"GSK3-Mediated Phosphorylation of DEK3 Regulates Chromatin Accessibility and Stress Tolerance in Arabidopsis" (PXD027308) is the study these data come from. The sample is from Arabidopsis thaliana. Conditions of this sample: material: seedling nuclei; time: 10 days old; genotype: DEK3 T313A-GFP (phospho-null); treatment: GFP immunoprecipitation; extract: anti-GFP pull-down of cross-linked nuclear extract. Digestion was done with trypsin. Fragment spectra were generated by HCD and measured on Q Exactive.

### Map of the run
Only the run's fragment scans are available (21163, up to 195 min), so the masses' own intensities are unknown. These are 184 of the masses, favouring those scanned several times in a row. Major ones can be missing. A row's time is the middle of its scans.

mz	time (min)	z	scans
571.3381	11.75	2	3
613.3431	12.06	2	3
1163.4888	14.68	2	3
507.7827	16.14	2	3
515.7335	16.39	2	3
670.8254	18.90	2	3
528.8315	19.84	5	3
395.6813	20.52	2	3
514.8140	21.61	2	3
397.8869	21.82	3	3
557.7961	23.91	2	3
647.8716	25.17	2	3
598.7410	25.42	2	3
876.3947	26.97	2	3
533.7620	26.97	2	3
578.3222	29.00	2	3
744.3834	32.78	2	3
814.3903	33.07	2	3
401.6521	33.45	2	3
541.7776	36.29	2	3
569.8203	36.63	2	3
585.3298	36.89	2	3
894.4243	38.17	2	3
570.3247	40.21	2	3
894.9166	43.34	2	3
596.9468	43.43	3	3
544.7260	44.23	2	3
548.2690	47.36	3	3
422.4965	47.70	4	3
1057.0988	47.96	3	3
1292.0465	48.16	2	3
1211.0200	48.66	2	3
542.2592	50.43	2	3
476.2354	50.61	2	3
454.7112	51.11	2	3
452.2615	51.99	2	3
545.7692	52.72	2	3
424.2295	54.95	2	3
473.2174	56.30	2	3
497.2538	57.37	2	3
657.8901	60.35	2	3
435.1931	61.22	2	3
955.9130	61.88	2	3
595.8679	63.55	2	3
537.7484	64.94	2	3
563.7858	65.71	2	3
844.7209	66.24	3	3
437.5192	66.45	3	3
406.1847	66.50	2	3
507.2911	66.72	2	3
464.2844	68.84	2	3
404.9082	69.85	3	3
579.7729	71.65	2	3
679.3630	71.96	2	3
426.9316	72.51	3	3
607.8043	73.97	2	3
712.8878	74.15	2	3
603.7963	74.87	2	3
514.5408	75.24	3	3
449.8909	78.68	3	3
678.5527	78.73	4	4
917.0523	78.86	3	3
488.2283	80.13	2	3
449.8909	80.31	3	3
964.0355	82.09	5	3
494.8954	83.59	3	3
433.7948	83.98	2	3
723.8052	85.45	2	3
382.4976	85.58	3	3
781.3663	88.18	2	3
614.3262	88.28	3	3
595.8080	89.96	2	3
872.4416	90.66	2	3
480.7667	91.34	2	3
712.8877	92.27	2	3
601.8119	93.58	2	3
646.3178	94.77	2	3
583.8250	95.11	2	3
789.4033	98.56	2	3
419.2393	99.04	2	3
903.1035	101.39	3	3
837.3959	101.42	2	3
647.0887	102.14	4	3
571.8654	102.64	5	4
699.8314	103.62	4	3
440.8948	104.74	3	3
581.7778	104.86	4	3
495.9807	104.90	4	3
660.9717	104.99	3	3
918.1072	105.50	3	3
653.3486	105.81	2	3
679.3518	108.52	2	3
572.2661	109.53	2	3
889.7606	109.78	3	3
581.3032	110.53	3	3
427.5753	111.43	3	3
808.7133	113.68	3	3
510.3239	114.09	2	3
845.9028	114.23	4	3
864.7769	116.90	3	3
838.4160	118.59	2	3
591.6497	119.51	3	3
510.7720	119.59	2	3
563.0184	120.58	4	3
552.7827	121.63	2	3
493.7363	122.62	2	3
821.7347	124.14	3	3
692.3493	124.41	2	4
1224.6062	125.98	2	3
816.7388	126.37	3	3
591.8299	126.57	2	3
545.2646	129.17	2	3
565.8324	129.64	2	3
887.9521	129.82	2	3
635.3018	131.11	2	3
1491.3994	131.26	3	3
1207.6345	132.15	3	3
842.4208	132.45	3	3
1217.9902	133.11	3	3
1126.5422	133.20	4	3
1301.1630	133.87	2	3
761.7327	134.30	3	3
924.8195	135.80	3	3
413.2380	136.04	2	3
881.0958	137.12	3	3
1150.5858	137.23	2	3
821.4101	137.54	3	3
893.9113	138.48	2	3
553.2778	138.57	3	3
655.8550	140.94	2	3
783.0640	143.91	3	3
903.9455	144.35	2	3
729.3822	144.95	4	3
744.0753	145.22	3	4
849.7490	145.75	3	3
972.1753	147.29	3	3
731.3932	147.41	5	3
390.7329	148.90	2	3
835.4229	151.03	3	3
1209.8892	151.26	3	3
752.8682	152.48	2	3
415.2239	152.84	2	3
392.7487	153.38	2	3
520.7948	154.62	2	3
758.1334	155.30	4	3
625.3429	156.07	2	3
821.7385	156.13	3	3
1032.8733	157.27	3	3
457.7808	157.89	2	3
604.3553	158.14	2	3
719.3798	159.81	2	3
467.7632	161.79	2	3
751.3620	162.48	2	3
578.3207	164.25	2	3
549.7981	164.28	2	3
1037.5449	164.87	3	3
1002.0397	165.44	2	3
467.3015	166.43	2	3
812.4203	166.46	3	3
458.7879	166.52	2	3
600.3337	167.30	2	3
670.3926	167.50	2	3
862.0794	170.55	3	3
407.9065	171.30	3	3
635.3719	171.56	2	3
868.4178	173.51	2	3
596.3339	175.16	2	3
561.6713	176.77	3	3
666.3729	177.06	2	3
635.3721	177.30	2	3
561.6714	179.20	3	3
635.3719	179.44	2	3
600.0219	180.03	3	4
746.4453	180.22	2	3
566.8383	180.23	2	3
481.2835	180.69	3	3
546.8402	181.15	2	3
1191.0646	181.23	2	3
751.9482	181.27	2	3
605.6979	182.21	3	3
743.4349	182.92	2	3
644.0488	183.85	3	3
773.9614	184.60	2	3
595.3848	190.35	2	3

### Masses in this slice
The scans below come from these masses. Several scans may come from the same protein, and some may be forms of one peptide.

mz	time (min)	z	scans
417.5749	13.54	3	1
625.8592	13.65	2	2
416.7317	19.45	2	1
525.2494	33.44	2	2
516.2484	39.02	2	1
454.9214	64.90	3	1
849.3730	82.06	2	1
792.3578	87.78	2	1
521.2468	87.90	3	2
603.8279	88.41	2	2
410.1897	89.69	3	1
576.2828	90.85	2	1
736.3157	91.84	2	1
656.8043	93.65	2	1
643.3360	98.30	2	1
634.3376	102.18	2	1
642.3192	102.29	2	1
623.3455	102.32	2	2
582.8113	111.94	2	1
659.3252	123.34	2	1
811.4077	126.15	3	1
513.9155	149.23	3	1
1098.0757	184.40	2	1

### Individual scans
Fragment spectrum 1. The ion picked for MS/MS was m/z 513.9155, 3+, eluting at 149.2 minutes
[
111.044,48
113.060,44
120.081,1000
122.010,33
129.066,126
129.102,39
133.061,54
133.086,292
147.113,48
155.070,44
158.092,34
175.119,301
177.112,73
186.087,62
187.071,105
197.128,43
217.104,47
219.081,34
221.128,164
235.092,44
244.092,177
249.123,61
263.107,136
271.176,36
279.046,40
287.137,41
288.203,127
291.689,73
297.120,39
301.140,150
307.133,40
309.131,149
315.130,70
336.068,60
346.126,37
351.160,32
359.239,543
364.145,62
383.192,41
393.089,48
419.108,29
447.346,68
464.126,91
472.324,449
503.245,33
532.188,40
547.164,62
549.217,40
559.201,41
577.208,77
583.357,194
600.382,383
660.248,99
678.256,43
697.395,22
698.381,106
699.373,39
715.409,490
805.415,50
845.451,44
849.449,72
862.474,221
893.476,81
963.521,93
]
Ions assigned: 175.119 [y1 +R] | 288.203 [y2 +L] | 359.239 [y3 +A] | 472.324 [y4 +L] | 600.382 [y5 +Q] | 715.409 [y6 +D] | 862.474 [y7 +F] | 963.521 [y8 +T] | 129.066 [b2 +AG] | 186.087 [b3 +G] | 315.130 [b4 +E] | 464.126 [b5 +C[+45.9877]] | 577.208 [b6 +L] | 678.256 [b7 +T] | 271.176 [y2-17] | 583.357 [y5-17] | 697.395 [y6-18] | 698.381 [y6-17] | 845.451 [y7-17] | 297.120 [b4-18] | 559.201 [b6-18] | 660.248 [b7-18] | 158.092 [a3] | 287.137 [a4] | 549.217 [a6] | 187.071 [internal GE] | 221.128 [internal TF-28] | 244.092 [internal DQ] | 249.123 [internal TF] | 279.046 [internal EC[+45.9877]] | 336.068 [internal GEC[+45.9877]] | 393.089 [internal GGEC[+45.9877]] | 120.081 [imm F]
Peptide call: AGGEC[+45.9877]LTFDQLALR
Probability: 0.90

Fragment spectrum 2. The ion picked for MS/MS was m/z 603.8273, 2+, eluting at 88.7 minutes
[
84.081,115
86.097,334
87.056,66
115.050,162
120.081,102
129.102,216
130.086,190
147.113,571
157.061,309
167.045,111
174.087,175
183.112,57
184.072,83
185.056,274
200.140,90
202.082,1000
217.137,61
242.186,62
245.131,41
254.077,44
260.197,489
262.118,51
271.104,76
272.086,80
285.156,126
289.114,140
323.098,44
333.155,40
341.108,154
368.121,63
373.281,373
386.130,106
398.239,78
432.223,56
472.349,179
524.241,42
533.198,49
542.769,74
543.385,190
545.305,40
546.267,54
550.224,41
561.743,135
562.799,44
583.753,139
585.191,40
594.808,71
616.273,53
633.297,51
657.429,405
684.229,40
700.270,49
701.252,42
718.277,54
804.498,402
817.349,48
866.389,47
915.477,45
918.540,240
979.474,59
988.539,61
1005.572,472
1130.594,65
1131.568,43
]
Ions assigned: 147.113 [y1 +K] | 260.197 [y2 +L] | 373.281 [y3 +I] | 472.349 [y4 +V] | 543.385 [y5 +A] | 657.429 [y6 +N] | 804.498 [y7 +F] | 918.540 [y8 +N] | 1005.572 [y9 +S] | 202.082 [b2 +SN] | 289.114 [b3 +S] | 550.224 [b5 +NF] | 129.102 [y1-18] | 130.086 [y1-17] | 242.186 [y2-18] | 988.539 [y9-17] | 184.072 [b2-18] | 185.056 [b2-17] | 271.104 [b3-18] | 272.086 [b3-17] | 386.130 [b4-17] | 533.198 [b5-17] | 718.277 [b7-17] | 817.349 [b8-17] | 174.087 [a2] | 262.118 [internal NF] | 285.156 [internal NAV] | 333.155 [internal FNA] | 398.239 [internal NAVI] | 432.223 [internal FNAV] | 84.081 [imm K-17] | 86.097 [imm L/I] | 87.056 [imm N] | 120.081 [imm F]
Peptide call: SNSNFNAVILK
Probability: 0.99

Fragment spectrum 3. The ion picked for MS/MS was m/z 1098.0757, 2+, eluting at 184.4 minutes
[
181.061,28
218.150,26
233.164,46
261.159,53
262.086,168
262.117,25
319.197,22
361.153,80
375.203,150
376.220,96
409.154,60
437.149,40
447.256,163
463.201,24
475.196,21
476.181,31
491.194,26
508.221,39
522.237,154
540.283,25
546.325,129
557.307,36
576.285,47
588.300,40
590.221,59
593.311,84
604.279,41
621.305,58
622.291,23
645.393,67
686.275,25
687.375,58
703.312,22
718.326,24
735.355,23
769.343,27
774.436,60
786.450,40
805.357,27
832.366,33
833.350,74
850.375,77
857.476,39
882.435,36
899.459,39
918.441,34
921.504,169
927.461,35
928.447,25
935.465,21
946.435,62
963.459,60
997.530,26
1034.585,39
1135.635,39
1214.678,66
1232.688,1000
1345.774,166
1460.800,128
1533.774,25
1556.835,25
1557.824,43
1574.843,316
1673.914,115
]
Ions assigned: 218.150 [y2 +AK] | 319.197 [y3 +T] | 376.220 [y4 +G] | 447.256 [y5 +A] | 546.325 [y6 +V] | 645.393 [y7 +V] | 774.436 [y8 +E] | 921.504 [y9 +F] | 1034.585 [y10 +I] | 1135.635 [y11 +T] | 1232.688 [y12 +P] | 1345.774 [y13 +L] | 1460.800 [y14 +D] | 1574.843 [y15 +N] | 1673.914 [y16 +V] | 261.159 [b2 +LF] | 375.203 [b3 +N] | 522.237 [b4 +M(+15.99)] | 621.305 [b5 +V] | 735.355 [b6 +N] | 850.375 [b7 +D] | 963.459 [b8 +L] | 1214.678 [y12-18] | 1556.835 [y15-18] | 1557.824 [y15-17] | 557.307 [b5-64] | 604.279 [b5-17] | 718.326 [b6-17] | 832.366 [b7-18] | 833.350 [b7-17] | 899.459 [b8-64] | 946.435 [b8-17] | 233.164 [a2] | 593.311 [a5] | 935.465 [a8] | 262.086 [internal NM(+15.99)] | 262.117 [internal FN] | 361.153 [internal NM(+15.99)V] | 409.154 [internal FNM(+15.99)] | 475.196 [internal NM(+15.99)VN] | 476.181 [internal M(+15.99)VND] | 508.221 [internal FNM(+15.99)V] | 588.300 [internal PTIFE] | 687.375 [internal PTIFEV]
Peptide call: LFNM(+15.99)VNDLPTIFEVVAGTAK
Probability: 0.99

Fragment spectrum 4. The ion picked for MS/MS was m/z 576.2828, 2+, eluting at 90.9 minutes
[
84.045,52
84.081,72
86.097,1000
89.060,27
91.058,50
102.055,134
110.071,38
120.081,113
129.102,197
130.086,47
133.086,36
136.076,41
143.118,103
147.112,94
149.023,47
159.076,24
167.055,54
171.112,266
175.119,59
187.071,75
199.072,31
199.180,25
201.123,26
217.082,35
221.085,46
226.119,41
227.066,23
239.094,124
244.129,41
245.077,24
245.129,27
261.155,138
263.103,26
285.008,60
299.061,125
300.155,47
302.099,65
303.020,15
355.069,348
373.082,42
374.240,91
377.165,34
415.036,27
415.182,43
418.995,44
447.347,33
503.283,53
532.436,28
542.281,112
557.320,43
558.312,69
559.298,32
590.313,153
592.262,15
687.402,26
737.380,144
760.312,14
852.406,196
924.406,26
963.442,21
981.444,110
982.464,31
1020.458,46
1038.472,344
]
Ions assigned: 147.112 [y1 +K] | 261.155 [y2 +N] | 374.240 [y3 +L] | 503.283 [y4 +E] | 590.313 [y5 +S] | 737.380 [y6 +F] | 852.406 [y7 +D] | 981.444 [y8 +E] | 1038.472 [y9 +G] | 171.112 [b2 +LG] | 300.155 [b3 +E] | 415.182 [b4 +D] | 129.102 [y1-18] | 130.086 [y1-17] | 244.129 [y2-17] | 963.442 [y8-18] | 1020.458 [y9-18] | 760.312 [b7-18] | 143.118 [a2] | 159.076 [internal GE-28] | 187.071 [internal GE] | 199.072 [internal SE-18] | 217.082 [internal SE] | 227.066 [internal ED-18] | 245.077 [internal ED] | 263.103 [internal DF] | 302.099 [internal GED] | 84.045 [imm E-18] | 84.081 [imm K-17] | 86.097 [imm L/I] | 102.055 [imm E] | 120.081 [imm F]
Peptide call: LGEDFSELNK
Probability: 0.99

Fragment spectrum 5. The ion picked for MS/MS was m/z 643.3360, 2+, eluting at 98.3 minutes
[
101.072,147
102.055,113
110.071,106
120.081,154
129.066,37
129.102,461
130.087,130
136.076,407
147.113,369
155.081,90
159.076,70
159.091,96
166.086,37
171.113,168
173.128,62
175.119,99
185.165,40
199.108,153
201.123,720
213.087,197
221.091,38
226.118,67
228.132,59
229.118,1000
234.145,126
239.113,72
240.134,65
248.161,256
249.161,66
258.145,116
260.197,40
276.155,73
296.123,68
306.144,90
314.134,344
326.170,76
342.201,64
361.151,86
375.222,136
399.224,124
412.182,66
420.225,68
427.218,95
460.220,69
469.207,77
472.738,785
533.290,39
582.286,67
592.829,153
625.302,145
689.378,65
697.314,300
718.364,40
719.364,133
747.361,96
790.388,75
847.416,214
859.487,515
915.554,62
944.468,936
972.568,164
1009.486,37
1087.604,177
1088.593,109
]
Ions assigned: 147.113 [y1 +K] | 248.161 [y2 +T] | 533.290 [y5 +AVD] | 719.364 [y7 +GE] | 790.388 [y8 +A] | 847.416 [y9 +G] | 944.468 [y10 +P] | 472.738 [y10(2+)] | 229.118 [b2 +DL] | 342.201 [b3 +L] | 129.102 [y1-18] | 130.087 [y1-17] | 201.123 [a2] | 101.072 [internal GA-28] | 129.066 [internal GA] | 155.081 [internal PG] | 171.113 [internal AV] | 226.118 [internal PGA] | 412.182 [internal PGAGE] | 102.055 [imm E]
Peptide call: DLLPGAGEAVDTK
Probability: 0.99

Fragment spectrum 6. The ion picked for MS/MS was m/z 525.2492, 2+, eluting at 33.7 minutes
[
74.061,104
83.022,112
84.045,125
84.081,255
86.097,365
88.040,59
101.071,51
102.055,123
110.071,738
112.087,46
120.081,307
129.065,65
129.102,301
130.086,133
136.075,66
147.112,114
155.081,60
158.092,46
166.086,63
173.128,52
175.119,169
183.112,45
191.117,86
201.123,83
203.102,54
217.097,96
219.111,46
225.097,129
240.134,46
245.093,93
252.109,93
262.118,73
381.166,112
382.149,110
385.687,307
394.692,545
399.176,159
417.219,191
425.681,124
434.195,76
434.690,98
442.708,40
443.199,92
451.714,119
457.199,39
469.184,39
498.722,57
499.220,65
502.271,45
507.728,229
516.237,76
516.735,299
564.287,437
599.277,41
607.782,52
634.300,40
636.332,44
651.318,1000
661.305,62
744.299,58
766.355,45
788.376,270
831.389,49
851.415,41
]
Ions assigned: 175.119 [y1 +R] | 417.219 [y4 +GNA] | 564.287 [y5 +F] | 651.318 [y6 +S] | 788.376 [y7 +H] | 394.692 [y7(2+)] | 451.714 [y8(2+) +N] | 262.118 [b2 +FN] | 399.176 [b3 +H] | 158.092 [y1-17] | 385.687 [y7-18(2+)] | 442.708 [y8-18(2+)] | 443.199 [y8-17(2+)] | 245.093 [b2-17] | 381.166 [b3-18] | 382.149 [b3-17] | 469.184 [b4-17] | 516.237 [precursor-18(2+)] | 516.735 [precursor-17(2+)] | 225.097 [internal HS] | 252.109 [internal NH] | 110.071 [imm H] | 112.087 [imm R-17] | 120.081 [imm F]
Peptide call: FNHSFGNAR
Probability: 0.99

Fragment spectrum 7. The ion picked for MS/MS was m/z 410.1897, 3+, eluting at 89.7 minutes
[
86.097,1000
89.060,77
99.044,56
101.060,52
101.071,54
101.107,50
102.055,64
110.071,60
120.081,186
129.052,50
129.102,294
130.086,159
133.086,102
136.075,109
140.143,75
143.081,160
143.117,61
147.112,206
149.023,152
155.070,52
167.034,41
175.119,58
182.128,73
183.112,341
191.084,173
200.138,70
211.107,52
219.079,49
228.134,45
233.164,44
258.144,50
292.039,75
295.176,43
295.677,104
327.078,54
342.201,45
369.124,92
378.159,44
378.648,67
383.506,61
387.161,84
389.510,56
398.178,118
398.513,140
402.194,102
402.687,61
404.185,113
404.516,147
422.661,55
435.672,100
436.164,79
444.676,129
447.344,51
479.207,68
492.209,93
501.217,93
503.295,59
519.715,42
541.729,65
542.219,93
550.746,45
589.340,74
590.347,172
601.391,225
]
Ions assigned: 147.112 [y1 +K] | 387.161 [y6(2+)] | 444.676 [y7(2+) +D] | 501.217 [y8(2+) +L] | 550.746 [y9(2+) +V] | 228.134 [b2 +QV] | 129.102 [y1-18] | 130.086 [y1-17] | 378.159 [y6-18(2+)] | 378.648 [y6-17(2+)] | 435.672 [y7-18(2+)] | 436.164 [y7-17(2+)] | 492.209 [y8-18(2+)] | 211.107 [b2-17] | 101.071 [a1] | 200.138 [a2] | 404.185 [precursor-18(3+)] | 404.516 [precursor-17(3+)] | 86.097 [imm L/I] | 101.107 [imm K]
Peptide call: QVLDNLTMEK with a calcium ion in place of two protons (+37.947 Da); the site is not settled
Probability: 0.90

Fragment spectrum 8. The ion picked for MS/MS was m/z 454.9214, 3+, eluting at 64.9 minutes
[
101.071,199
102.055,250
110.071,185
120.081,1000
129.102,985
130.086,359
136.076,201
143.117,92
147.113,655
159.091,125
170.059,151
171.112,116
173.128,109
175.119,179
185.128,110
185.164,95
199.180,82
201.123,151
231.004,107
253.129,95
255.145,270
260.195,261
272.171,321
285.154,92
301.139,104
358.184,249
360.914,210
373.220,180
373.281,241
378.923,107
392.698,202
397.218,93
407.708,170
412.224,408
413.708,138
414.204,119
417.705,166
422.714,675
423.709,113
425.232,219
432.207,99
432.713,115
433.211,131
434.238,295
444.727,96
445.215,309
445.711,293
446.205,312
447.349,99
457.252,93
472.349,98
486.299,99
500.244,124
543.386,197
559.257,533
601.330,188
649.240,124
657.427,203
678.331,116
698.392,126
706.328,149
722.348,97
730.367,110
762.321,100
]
Compared with scan 2, this peptide measures about 156.10 Da heavier. Recurring here: scan 2's y1, y2, y3, y4, y5 and y6. Moved by the same mass: that scan's b2 to 358.184 (b3 here), b3 to 445.215 (b4 here), b5 to 706.328 (b6 here).
Ions assigned: 147.113 [y1 +K] | 260.195 [y2 +L] | 373.281 [y3 +I] | 472.349 [y4 +V] | 543.386 [y5 +A] | 657.427 [y6 +N] | 358.184 [b3 +RSN] | 445.215 [b4 +S] | 559.257 [b5 +N] | 706.328 [b6 +F] | 446.205 [b8(2+) +NA] | 129.102 [y1-18] | 130.086 [y1-17] | 678.331 [a6] | 285.154 [internal NAV] | 120.081 [imm F]
Peptide call: RSNSNFNAVILK
Probability: 0.99

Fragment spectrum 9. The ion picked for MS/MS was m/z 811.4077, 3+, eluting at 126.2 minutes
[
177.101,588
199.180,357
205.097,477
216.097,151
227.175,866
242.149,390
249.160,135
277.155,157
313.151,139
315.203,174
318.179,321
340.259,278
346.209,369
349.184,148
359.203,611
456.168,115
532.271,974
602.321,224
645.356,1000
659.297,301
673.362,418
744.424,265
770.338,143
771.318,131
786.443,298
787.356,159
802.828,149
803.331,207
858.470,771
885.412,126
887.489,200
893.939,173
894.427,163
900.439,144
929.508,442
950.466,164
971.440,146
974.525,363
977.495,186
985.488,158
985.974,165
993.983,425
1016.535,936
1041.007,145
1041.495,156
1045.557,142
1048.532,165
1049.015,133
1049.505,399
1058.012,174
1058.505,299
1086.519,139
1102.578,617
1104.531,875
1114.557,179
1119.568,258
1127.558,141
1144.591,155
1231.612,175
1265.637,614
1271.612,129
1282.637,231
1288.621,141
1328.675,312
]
Ions assigned: 359.203 [y3 +PSR] | 887.489 [y8] | 1016.535 [y9 +E] | 277.155 [b2 +IY] | 993.983 [b17(2+)] | 249.160 [a2]
Peptide call: IYTAIDNFYLSDEQ(+0.98)LKASPSR
Probability: 0.60

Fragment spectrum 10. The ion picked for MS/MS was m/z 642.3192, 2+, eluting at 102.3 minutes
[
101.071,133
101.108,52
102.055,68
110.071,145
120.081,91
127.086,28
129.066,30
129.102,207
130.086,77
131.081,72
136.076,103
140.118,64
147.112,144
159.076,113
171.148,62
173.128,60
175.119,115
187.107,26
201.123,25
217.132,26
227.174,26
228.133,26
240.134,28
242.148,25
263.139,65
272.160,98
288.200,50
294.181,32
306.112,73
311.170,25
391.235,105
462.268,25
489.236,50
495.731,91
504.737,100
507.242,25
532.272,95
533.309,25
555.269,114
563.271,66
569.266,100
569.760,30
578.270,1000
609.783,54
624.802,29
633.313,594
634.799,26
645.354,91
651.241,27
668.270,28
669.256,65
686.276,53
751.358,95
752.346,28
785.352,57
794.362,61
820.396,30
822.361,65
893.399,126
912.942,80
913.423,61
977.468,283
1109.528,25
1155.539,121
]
Ions assigned: 147.112 [y1 +K] | 294.181 [y2 +F] | 391.235 [y3 +P] | 462.268 [y4 +A] | 533.309 [y5 +A] | 686.276 [y6 +D(+37.95)] | 785.352 [y7 +V] | 913.423 [y8 +Q] | 159.076 [b2 +SA] | 272.160 [b3 +I] | 822.361 [b8] | 893.399 [b9 +A] | 129.102 [y1-18] | 130.086 [y1-17] | 668.270 [y6-18] | 669.256 [y6-17] | 131.081 [a2] | 633.313 [precursor-18(2+)] | 240.134 [internal AAP] | 101.071 [imm Q] | 101.108 [imm K] | 120.081 [imm F]
Peptide call: SAIVQVDAAPFK with a calcium ion in place of two protons (+37.947 Da) (unlocalised)
Probability: 0.90

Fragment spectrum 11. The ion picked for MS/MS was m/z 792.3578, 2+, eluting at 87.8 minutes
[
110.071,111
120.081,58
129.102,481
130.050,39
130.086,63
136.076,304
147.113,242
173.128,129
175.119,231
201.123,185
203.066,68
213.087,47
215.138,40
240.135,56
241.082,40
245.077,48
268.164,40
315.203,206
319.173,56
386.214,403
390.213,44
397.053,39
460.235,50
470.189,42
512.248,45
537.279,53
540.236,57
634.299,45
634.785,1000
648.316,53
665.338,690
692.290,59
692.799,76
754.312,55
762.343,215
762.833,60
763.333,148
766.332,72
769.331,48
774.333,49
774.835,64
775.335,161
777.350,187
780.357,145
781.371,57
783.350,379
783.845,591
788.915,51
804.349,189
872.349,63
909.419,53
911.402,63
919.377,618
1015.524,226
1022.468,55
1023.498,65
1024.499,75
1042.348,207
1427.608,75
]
Ions assigned: none
Peptide call: unidentified

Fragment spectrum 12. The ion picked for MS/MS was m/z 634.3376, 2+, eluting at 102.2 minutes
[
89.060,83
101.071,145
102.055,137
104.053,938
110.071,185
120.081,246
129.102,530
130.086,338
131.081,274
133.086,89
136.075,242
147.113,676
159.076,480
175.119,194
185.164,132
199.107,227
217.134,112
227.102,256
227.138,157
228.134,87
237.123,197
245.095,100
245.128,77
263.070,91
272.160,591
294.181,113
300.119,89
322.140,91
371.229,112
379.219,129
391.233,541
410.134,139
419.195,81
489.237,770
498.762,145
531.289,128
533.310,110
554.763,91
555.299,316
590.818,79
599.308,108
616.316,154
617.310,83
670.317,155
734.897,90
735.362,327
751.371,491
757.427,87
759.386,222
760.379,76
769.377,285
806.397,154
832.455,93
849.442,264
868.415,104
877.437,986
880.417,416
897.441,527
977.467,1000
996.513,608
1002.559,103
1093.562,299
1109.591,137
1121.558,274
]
Compared with scan 10, this peptide measures about 15.96 Da lighter. Shared peaks include that scan's b2, b3, y1, y2, y3 and y5. Moved by the same mass: scan 10's b8 to 806.397, b9 to 877.437, y6 to 670.317, y7 to 769.377, y8 to 897.441.
Ions assigned: 147.113 [y1 +K] | 294.181 [y2 +F] | 391.233 [y3 +P] | 533.310 [y5 +AA] | 670.317 [y6 +D(+21.98)] | 769.377 [y7 +V] | 897.441 [y8 +Q] | 996.513 [y9 +V] | 498.762 [y9(2+)] | 1109.591 [y10 +I] | 555.299 [y10(2+)] | 590.818 [y11(2+) +A] | 159.076 [b2 +SA] | 272.160 [b3 +I] | 371.229 [b4 +V] | 735.362 [b7 +QVD(+21.98)] | 806.397 [b8 +A] | 877.437 [b9 +A] | 1121.558 [b11 +PF] | 129.102 [y1-18] | 130.086 [y1-17] | 751.371 [y7-18] | 880.417 [y8-17] | 131.081 [a2] | 849.442 [a9] | 1093.562 [a11] | 217.134 [internal PF-28] | 228.134 [internal VQ] | 245.128 [internal PF] | 101.071 [imm Q] | 120.081 [imm F]
Peptide call: SAIVQVDAAPFK with a sodium ion in place of a proton (+21.982 Da); the site is not settled
Probability: 0.90

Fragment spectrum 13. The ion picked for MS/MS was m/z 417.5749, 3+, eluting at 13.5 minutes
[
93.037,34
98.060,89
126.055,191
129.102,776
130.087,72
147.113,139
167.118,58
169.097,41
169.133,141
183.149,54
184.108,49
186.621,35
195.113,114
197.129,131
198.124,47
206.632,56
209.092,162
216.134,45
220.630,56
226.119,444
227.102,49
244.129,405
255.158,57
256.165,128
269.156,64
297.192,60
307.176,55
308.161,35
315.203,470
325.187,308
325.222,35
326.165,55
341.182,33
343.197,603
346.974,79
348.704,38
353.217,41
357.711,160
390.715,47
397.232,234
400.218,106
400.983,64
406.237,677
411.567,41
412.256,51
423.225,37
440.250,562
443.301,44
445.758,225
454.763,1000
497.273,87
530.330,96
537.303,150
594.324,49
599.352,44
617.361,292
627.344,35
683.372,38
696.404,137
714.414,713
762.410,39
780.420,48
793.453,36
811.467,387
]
Ions assigned: 147.113 [y1 +K] | 315.203 [y3 +PA] | 443.301 [y4 +K] | 530.330 [y5 +S] | 617.361 [y6 +S] | 714.414 [y7 +P] | 357.711 [y7(2+)] | 811.467 [y8 +P] | 406.237 [y8(2+)] | 454.763 [y9(2+) +P] | 244.129 [b2 +DK] | 343.197 [b3 +V] | 440.250 [b4 +P] | 220.630 [b4(2+)] | 537.303 [b5 +P] | 269.156 [b5(2+)] | 129.102 [y1-18] | 130.087 [y1-17] | 297.192 [y3-18] | 599.352 [y6-18] | 696.404 [y7-18] | 348.704 [y7-18(2+)] | 793.453 [y8-18] | 397.232 [y8-18(2+)] | 445.758 [y9-18(2+)] | 226.119 [b2-18] | 227.102 [b2-17] | 325.187 [b3-18] | 423.225 [b4-17] | 216.134 [a2] | 412.256 [a4] | 411.567 [precursor-18(3+)] | 167.118 [internal PP-28] | 169.097 [internal PA] | 169.133 [internal VP-28] | 195.113 [internal PP] | 197.129 [internal VP] | 325.222 [internal KVP] | 400.218 [internal PSSK] | 497.273 [internal PPSSK] | 594.324 [internal PPPSSK]
Peptide call: DKVPPPSSKPAK
Probability: 0.99

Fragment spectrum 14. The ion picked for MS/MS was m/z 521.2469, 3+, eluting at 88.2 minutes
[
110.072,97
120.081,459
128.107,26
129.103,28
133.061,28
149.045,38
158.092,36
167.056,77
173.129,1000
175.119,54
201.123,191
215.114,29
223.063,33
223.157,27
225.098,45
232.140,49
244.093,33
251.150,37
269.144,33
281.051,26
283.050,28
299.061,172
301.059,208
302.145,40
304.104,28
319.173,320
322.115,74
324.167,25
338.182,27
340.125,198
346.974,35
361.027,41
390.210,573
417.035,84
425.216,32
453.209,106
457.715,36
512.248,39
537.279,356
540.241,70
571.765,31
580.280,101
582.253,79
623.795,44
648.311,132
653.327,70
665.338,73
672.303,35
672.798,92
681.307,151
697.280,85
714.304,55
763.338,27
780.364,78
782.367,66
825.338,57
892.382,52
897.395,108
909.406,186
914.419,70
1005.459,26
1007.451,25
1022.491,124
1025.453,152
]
Ions assigned: 175.119 [y1 +R] | 232.140 [y2 +G] | 319.173 [y3 +S] | 390.210 [y4 +A] | 537.279 [y5 +F] | 269.144 [y5(2+)] | 665.338 [y6 +Q] | 780.364 [y7 +D] | 909.406 [y8 +E] | 1022.491 [y9 +I] | 580.280 [y10(2+) +H] | 623.795 [y11(2+) +S] | 681.307 [y12(2+) +D] | 201.123 [b2 +SL] | 540.241 [b5 +DSH] | 653.327 [b6 +I] | 782.367 [b7 +E] | 897.395 [b8 +D] | 1025.453 [b9 +Q] | 158.092 [y1-17] | 215.114 [y2-17] | 302.145 [y3-17] | 648.311 [y6-17] | 324.167 [y6-18(2+)] | 763.338 [y7-17] | 892.382 [y8-17] | 1005.459 [y9-17] | 571.765 [y10-17(2+)] | 672.303 [y12-18(2+)] | 672.798 [y12-17(2+)] | 1007.451 [b9-18] | 173.129 [a2] | 512.248 [a5] | 223.157 [internal HI-28] | 225.098 [internal SH] | 244.093 [internal DQ] | 251.150 [internal HI] | 322.115 [internal DSH-18] | 338.182 [internal SHI] | 340.125 [internal DSH] | 453.209 [internal LDSH] | 110.072 [imm H] | 120.081 [imm F]
Peptide call: SLDSHIEDQFASGR
Probability: 0.99

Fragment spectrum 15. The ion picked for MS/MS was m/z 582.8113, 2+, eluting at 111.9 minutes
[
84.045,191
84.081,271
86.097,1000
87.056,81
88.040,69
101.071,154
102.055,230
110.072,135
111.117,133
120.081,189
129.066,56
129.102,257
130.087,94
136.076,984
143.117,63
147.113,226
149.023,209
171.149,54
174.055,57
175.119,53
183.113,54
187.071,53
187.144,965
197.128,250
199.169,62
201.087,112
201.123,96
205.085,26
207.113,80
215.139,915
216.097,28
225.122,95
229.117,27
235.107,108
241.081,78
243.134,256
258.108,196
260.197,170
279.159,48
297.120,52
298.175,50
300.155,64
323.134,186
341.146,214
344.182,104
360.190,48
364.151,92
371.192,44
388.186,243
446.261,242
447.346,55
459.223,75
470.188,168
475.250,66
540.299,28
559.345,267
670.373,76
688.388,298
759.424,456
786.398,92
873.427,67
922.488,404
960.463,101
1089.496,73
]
Ions assigned: 147.113 [y1 +K] | 260.197 [y2 +L] | 446.261 [y4 +GE] | 559.345 [y5 +I] | 688.388 [y6 +E] | 759.424 [y7 +A] | 922.488 [y8 +Y] | 243.134 [b2 +EL] | 129.102 [y1-18] | 130.087 [y1-17] | 670.373 [y6-18] | 225.122 [b2-18] | 388.186 [b3-18] | 459.223 [b4-18] | 102.055 [a1] | 215.139 [a2] | 187.071 [internal GE] | 201.087 [internal AE] | 207.113 [internal YA-28] | 235.107 [internal YA] | 300.155 [internal EIG] | 364.151 [internal YAE] | 371.192 [internal AEIG] | 84.045 [imm E-18] | 84.081 [imm K-17] | 86.097 [imm L/I] | 136.076 [imm Y]
Peptide call: ELYAEIGELK
Probability: 0.99

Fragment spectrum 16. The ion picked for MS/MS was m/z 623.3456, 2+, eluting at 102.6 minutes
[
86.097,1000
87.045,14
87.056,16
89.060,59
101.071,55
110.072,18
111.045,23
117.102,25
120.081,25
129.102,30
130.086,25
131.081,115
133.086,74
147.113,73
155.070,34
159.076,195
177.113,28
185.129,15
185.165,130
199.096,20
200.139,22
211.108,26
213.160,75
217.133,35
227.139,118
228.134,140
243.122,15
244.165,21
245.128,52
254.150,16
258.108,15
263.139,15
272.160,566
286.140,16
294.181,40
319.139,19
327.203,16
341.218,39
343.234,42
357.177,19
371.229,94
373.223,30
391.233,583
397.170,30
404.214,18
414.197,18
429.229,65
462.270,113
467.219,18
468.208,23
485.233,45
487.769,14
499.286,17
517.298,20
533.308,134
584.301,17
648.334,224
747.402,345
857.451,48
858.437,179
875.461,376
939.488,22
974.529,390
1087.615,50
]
Compared with scan 12, this peptide measures about 21.98 Da lighter. The peaks in common include scan 12's b2, b3, b4, y1, y2, y3 and y5. Shifted by that mass, divided by the ion's charge: that scan's y6 to 648.334, y7 to 747.402, y8 to 875.461, y9 to 974.529, y9(2+) to 487.769.
Ions assigned: 147.113 [y1 +K] | 294.181 [y2 +F] | 391.233 [y3 +P] | 462.270 [y4 +A] | 533.308 [y5 +A] | 648.334 [y6 +D] | 747.402 [y7 +V] | 875.461 [y8 +Q] | 974.529 [y9 +V] | 487.769 [y9(2+)] | 1087.615 [y10 +I] | 159.076 [b2 +SA] | 272.160 [b3 +I] | 371.229 [b4 +V] | 499.286 [b5 +Q] | 129.102 [y1-18] | 130.086 [y1-17] | 373.223 [y3-18] | 857.451 [y8-18] | 858.437 [y8-17] | 429.229 [y8-18(2+)] | 254.150 [b3-18] | 131.081 [a2] | 244.165 [a3] | 343.234 [a4] | 185.129 [internal AI] | 185.165 [internal IV-28] | 200.139 [internal VQ-28] | 213.160 [internal IV] | 217.133 [internal PF-28] | 228.134 [internal VQ] | 245.128 [internal PF] | 258.108 [internal DAA] | 286.140 [internal VDA] | 327.203 [internal VQV] | 341.218 [internal IVQ] | 357.177 [internal VDAA] | 414.197 [internal QVDA] | 86.097 [imm L/I] | 101.071 [imm Q] | 120.081 [imm F]
Peptide call: SAIVQVDAAPFK
Probability: 0.99

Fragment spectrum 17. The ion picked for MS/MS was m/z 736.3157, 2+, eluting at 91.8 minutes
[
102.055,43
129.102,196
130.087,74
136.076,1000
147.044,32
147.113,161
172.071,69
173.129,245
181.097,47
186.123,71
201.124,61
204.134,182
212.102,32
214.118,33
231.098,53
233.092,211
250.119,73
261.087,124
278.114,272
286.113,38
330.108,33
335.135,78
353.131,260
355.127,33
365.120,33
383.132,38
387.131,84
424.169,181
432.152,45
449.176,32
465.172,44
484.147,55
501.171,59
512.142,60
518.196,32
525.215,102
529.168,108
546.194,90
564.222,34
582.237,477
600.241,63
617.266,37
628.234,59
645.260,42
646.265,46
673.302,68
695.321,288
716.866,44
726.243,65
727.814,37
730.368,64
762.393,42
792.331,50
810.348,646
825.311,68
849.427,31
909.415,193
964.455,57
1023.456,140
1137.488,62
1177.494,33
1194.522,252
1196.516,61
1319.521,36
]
Ions assigned: 147.113 [y1 +K] | 204.134 [y2 +G] | 353.131 [y3 +C[+45.9877]] | 424.169 [y4 +A] | 525.215 [y5 +T] | 582.237 [y6 +G] | 695.321 [y7 +L] | 810.348 [y8 +D] | 909.415 [y9 +V] | 1023.456 [y10 +N] | 1194.522 [y12 +GN] | 278.114 [b2 +YN] | 335.135 [b3 +G] | 449.176 [b4 +N] | 129.102 [y1-18] | 130.087 [y1-17] | 186.123 [y2-18] | 564.222 [y6-18] | 792.331 [y8-18] | 1177.494 [y12-17] | 261.087 [b2-17] | 432.152 [b4-17] | 546.194 [b5-17] | 645.260 [b6-17] | 250.119 [a2] | 172.071 [internal NG] | 214.118 [internal NV] | 286.113 [internal NGN] | 136.076 [imm Y]
Peptide call: YNGNNVDLGTAC[+45.9877]GK
Probability: 0.90

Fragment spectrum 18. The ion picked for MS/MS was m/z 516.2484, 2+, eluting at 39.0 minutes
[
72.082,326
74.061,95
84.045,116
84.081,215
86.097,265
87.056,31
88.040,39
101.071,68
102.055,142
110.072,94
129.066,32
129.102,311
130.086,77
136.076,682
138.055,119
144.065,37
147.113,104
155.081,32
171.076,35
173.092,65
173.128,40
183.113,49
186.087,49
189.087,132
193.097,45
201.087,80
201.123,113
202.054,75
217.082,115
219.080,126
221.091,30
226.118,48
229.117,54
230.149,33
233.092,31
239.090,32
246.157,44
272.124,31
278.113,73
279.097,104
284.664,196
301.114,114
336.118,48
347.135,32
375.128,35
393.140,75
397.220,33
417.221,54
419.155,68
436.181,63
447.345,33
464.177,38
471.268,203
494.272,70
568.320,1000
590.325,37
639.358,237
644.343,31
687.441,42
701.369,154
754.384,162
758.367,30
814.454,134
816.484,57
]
Ions assigned: 246.157 [y2 +GR(+14.02)] | 471.268 [y4 +PQ] | 568.320 [y5 +P] | 284.664 [y5(2+)] | 639.358 [y6 +A] | 754.384 [y7 +D] | 278.113 [b3 +GGY] | 393.140 [b4 +D] | 464.177 [b5 +A] | 375.128 [b4-18] | 87.056 [a2] | 436.181 [a5] | 336.118 [internal GYD] | 84.045 [imm Q-17] | 88.040 [imm D] | 101.071 [imm Q] | 136.076 [imm Y]
Peptide call: GGYDAPPQGR(+14.02)
Probability: 0.85

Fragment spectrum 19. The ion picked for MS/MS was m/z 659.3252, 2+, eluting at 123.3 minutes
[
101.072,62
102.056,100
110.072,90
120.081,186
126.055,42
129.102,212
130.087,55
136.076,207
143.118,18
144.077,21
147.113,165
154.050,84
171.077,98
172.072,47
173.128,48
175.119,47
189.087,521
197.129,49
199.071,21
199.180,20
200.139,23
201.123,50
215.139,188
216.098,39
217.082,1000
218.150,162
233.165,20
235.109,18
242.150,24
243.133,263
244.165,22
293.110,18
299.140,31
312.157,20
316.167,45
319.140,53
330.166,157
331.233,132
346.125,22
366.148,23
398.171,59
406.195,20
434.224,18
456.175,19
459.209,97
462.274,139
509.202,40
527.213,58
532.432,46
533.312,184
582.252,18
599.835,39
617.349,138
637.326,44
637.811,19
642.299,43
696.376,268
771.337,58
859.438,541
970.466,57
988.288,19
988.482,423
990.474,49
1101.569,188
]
Ions assigned: 147.113 [y1 +K] | 218.150 [y2 +A] | 331.233 [y3 +L] | 462.274 [y4 +M] | 533.312 [y5 +A] | 696.376 [y6 +Y] | 859.438 [y7 +Y] | 988.482 [y8 +E] | 1101.569 [y9 +I] | 217.082 [b2 +SE] | 330.166 [b3 +I] | 459.209 [b4 +E] | 129.102 [y1-18] | 130.087 [y1-17] | 200.139 [y2-18] | 201.123 [y2-17] | 970.466 [y8-18] | 199.071 [b2-18] | 312.157 [b3-18] | 189.087 [a2] | 215.139 [internal EI-28] | 235.109 [internal YA] | 243.133 [internal EI] | 316.167 [internal AML] | 366.148 [internal YAM] | 398.171 [internal YYA] | 406.195 [internal IEY] | 456.175 [internal EYY] | 527.213 [internal EYYA] | 102.056 [imm E] | 136.076 [imm Y]
Peptide call: SEIEYYAMLAK
Probability: 0.99

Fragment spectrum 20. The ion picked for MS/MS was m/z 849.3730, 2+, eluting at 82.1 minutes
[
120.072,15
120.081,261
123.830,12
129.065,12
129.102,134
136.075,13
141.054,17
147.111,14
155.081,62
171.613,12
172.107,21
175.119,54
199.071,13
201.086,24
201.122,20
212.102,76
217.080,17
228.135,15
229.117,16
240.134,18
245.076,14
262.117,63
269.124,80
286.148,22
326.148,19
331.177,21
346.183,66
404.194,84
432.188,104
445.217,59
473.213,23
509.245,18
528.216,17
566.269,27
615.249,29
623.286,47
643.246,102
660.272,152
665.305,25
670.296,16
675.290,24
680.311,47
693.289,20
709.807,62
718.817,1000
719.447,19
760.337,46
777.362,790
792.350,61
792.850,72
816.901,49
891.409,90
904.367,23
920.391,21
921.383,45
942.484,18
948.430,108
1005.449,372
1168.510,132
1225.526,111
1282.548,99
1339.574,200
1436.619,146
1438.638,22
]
Ions assigned: 175.119 [y1 +R] | 346.183 [y3 +GN] | 509.245 [y4 +Y] | 566.269 [y5 +G] | 623.286 [y6 +G] | 680.311 [y7 +G] | 777.362 [y8 +P] | 891.409 [y9 +N] | 948.430 [y10 +G] | 1005.449 [y11 +G] | 1168.510 [y12 +Y] | 1225.526 [y13 +G] | 1282.548 [y14 +G] | 1339.574 [y15 +G] | 670.296 [y15(2+)] | 1436.619 [y16 +P] | 718.817 [y16(2+)] | 792.350 [y17(2+) +F] | 262.117 [b3 +GGF] | 473.213 [b6 +PGG] | 693.289 [b8 +GY] | 921.383 [b11 +GGN] | 760.337 [y8-17] | 675.290 [b8-18] | 904.367 [b11-17] | 445.217 [a6] | 665.305 [a8] | 155.081 [internal PG] | 212.102 [internal NP] | 269.124 [internal GNP] | 326.148 [internal GGNP] | 432.188 [internal PGGGY] | 120.081 [imm F] | 136.075 [imm Y] | 792.850 [y17(2+) iso1]
Peptide call: GGFPGGGYGGNPGGGYGNR
Probability: 0.99

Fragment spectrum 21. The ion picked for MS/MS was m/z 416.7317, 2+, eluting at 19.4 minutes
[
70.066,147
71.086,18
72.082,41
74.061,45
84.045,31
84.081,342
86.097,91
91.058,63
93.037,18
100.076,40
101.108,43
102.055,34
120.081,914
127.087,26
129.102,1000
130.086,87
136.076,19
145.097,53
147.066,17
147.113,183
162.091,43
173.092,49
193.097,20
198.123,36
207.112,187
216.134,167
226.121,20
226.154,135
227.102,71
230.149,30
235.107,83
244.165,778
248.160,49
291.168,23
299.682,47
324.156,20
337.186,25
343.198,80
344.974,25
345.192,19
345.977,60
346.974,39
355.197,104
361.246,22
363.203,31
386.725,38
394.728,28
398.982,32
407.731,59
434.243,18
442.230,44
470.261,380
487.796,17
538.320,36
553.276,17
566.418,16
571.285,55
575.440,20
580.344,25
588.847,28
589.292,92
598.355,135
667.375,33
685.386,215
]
Ions assigned: 147.113 [y1 +K] | 244.165 [y2 +P] | 470.261 [y4 +PE] | 598.355 [y5 +K] | 299.682 [y5(2+)] | 685.386 [y6 +S] | 343.198 [y6(2+)] | 235.107 [b2 +FS] | 363.203 [b3 +K] | 589.292 [b5 +PE] | 129.102 [y1-18] | 130.086 [y1-17] | 226.154 [y2-18] | 355.197 [y3-18] | 580.344 [y5-18] | 291.168 [y5-17(2+)] | 667.375 [y6-18] | 345.192 [b3-18] | 571.285 [b5-18] | 207.112 [a2] | 198.123 [internal SK-18] | 216.134 [internal SK] | 227.102 [internal PE] | 324.156 [internal PEP] | 442.230 [internal SKPE] | 70.066 [imm P] | 84.045 [imm E-18] | 84.081 [imm K-17] | 101.108 [imm K] | 102.055 [imm E] | 120.081 [imm F]
Peptide call: FSKPEPK
Probability: 0.95

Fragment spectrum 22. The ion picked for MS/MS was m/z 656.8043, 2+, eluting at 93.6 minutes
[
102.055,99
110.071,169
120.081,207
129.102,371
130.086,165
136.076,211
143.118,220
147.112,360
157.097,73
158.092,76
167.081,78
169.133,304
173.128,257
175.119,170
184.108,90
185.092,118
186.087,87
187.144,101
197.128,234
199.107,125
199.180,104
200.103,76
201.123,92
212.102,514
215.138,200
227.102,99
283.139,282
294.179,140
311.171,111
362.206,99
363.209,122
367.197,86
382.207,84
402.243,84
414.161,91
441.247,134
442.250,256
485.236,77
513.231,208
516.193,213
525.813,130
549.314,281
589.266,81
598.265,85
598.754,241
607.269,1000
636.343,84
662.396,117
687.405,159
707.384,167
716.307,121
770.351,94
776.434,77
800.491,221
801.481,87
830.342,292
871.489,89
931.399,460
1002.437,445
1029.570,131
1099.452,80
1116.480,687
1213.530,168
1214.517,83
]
Ions assigned: 147.112 [y1 +K] | 367.197 [y3 +GY] | 516.193 [y4 +C[+45.9877]] | 716.307 [y6 +SL] | 931.399 [y8 +TN] | 1002.437 [y9 +A] | 1116.480 [y10 +N] | 1213.530 [y11 +P] | 607.269 [y11(2+)] | 197.128 [b2 +VP] | 311.171 [b3 +N] | 382.207 [b4 +A] | 129.102 [y1-18] | 130.086 [y1-17] | 1099.452 [y10-17] | 598.265 [y11-18(2+)] | 598.754 [y11-17(2+)] | 169.133 [a2] | 158.092 [internal NA-28] | 173.128 [internal SL-28] | 184.108 [internal PN-28] | 186.087 [internal NA] | 201.123 [internal SL] | 212.102 [internal PN] | 283.139 [internal PNA] | 136.076 [imm Y]
Peptide call: VPNATNSLC[+45.9877]GYK
Probability: 0.90

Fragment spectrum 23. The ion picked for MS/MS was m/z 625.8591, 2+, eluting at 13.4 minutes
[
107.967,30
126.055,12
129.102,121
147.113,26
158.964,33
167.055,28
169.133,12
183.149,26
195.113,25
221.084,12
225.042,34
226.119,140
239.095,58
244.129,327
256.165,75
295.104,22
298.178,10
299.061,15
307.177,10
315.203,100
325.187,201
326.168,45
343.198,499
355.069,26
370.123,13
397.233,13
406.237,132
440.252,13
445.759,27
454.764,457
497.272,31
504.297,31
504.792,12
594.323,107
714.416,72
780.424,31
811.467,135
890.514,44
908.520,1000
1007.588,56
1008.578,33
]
Same neutral mass as scan 13, at another charge and at about the same time. Shared peaks include scan 13's b3, b4, y1, y3, y7, y8, y8(2+) and y9(2+).
Ions assigned: 147.113 [y1 +K] | 315.203 [y3 +PA] | 714.416 [y7] | 811.467 [y8 +P] | 406.237 [y8(2+)] | 908.520 [y9 +P] | 454.764 [y9(2+)] | 1007.588 [y10 +V] | 504.297 [y10(2+)] | 244.129 [b2 +DK] | 343.198 [b3 +V] | 440.252 [b4 +P] | 129.102 [y1-18] | 298.178 [y3-17] | 397.233 [y8-18(2+)] | 890.514 [y9-18] | 445.759 [y9-18(2+)] | 226.119 [b2-18] | 325.187 [b3-18] | 326.168 [b3-17] | 195.113 [internal PP] | 497.272 [internal PPSSK] | 594.323 [internal PPPSSK]
Peptide call: DKVPPPSSKPAK
Probability: 0.99

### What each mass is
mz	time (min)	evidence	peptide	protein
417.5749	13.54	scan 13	DKVPPPSSKPAK	RPS25B (or a close relative)
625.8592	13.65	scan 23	DKVPPPSSKPAK	RPS25B (or a close relative)
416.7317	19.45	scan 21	FSKPEPK	AL4
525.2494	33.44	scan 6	FNHSFGNAR	RPS31
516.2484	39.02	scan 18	GGYDAPPQGR(+14.02)	DNA/RNA-binding protein Alba-like domain-containing protein (A0A654EPD5)
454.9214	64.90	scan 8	RSNSNFNAVILK	RPL18C
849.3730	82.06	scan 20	GGFPGGGYGGNPGGGYGNR	Glycine-rich protein (A0A178VXA9)
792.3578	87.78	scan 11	unlabelled	-
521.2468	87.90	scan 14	SLDSHIEDQFASGR	RPS8A
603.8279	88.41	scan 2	SNSNFNAVILK	RPL18C
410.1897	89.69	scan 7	QVLDNLTMEK, carrying a calcium ion in place of two protons (+37.947 Da) at an undetermined site	-
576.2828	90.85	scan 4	LGEDFSELNK	hypothetical protein (A0A7G2EF98)
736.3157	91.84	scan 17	YNGNNVDLGTAC[+45.9877]GK	RPL30B (or a close relative)
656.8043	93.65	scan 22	VPNATNSLC[+45.9877]GYK	hypothetical protein (A0A7G2EF98)
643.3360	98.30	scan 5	DLLPGAGEAVDTK	CYCL1-1
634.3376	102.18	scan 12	SAIVQVDAAPFK with a sodium ion in place of a proton (+21.982 Da) (unlocalised)	RPS8A (or a close relative)
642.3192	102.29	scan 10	SAIVQVDAAPFK plus a calcium ion in place of two protons (+37.947 Da), site not determined	RPS8A (or a close relative)
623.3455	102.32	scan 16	SAIVQVDAAPFK	RPS8A (or a close relative)
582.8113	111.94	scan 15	ELYAEIGELK	ALY3
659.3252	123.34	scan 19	SEIEYYAMLAK	RPL30B (or a close relative)
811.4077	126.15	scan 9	IYTAIDNFYLSDEQ(+0.98)LKASPSR (uncertain)	CYCL1-1, if the peptide is right
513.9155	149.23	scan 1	AGGEC[+45.9877]LTFDQLALR	RPL18C (or a close relative)
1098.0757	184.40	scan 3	LFNM(+15.99)VNDLPTIFEVVAGTAK	AL4

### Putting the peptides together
- Scans 1, 2 and 8: 3 peptides of Large ribosomal subunit protein eL18x (RPL18C, Q940B0). These scans cover residues 39-50 and 115-128 of its 187 residues. 1 of the peptides could also come from a close relative.
- Scans 3 and 21: 2 peptides of PHD finger protein ALFIN-LIKE 4 (AL4, O81488). These scans cover residues 123-142 and 173-179 of its 255 residues.
- Scans 4 and 22: 2 peptides of hypothetical protein (AT9943_LOCUS8433, A0A7G2EF98). These scans cover residues 357-368 and 378-387 of its 1652 residues.
- Scans 10, 12, 14 and 16: 2 peptides of Small ribosomal subunit protein eS8z (RPS8A, Q93VG5). These scans cover residues 100-111 and 168-181 of its 222 residues. 1 of the peptides could also come from a close relative.
- Scans 17 and 19: 2 peptides of Large ribosomal subunit protein eL30y (RPL30B, Q8VZ19). These scans cover residues 58-68 and 74-87 of its 112 residues. Each could also come from a close relative.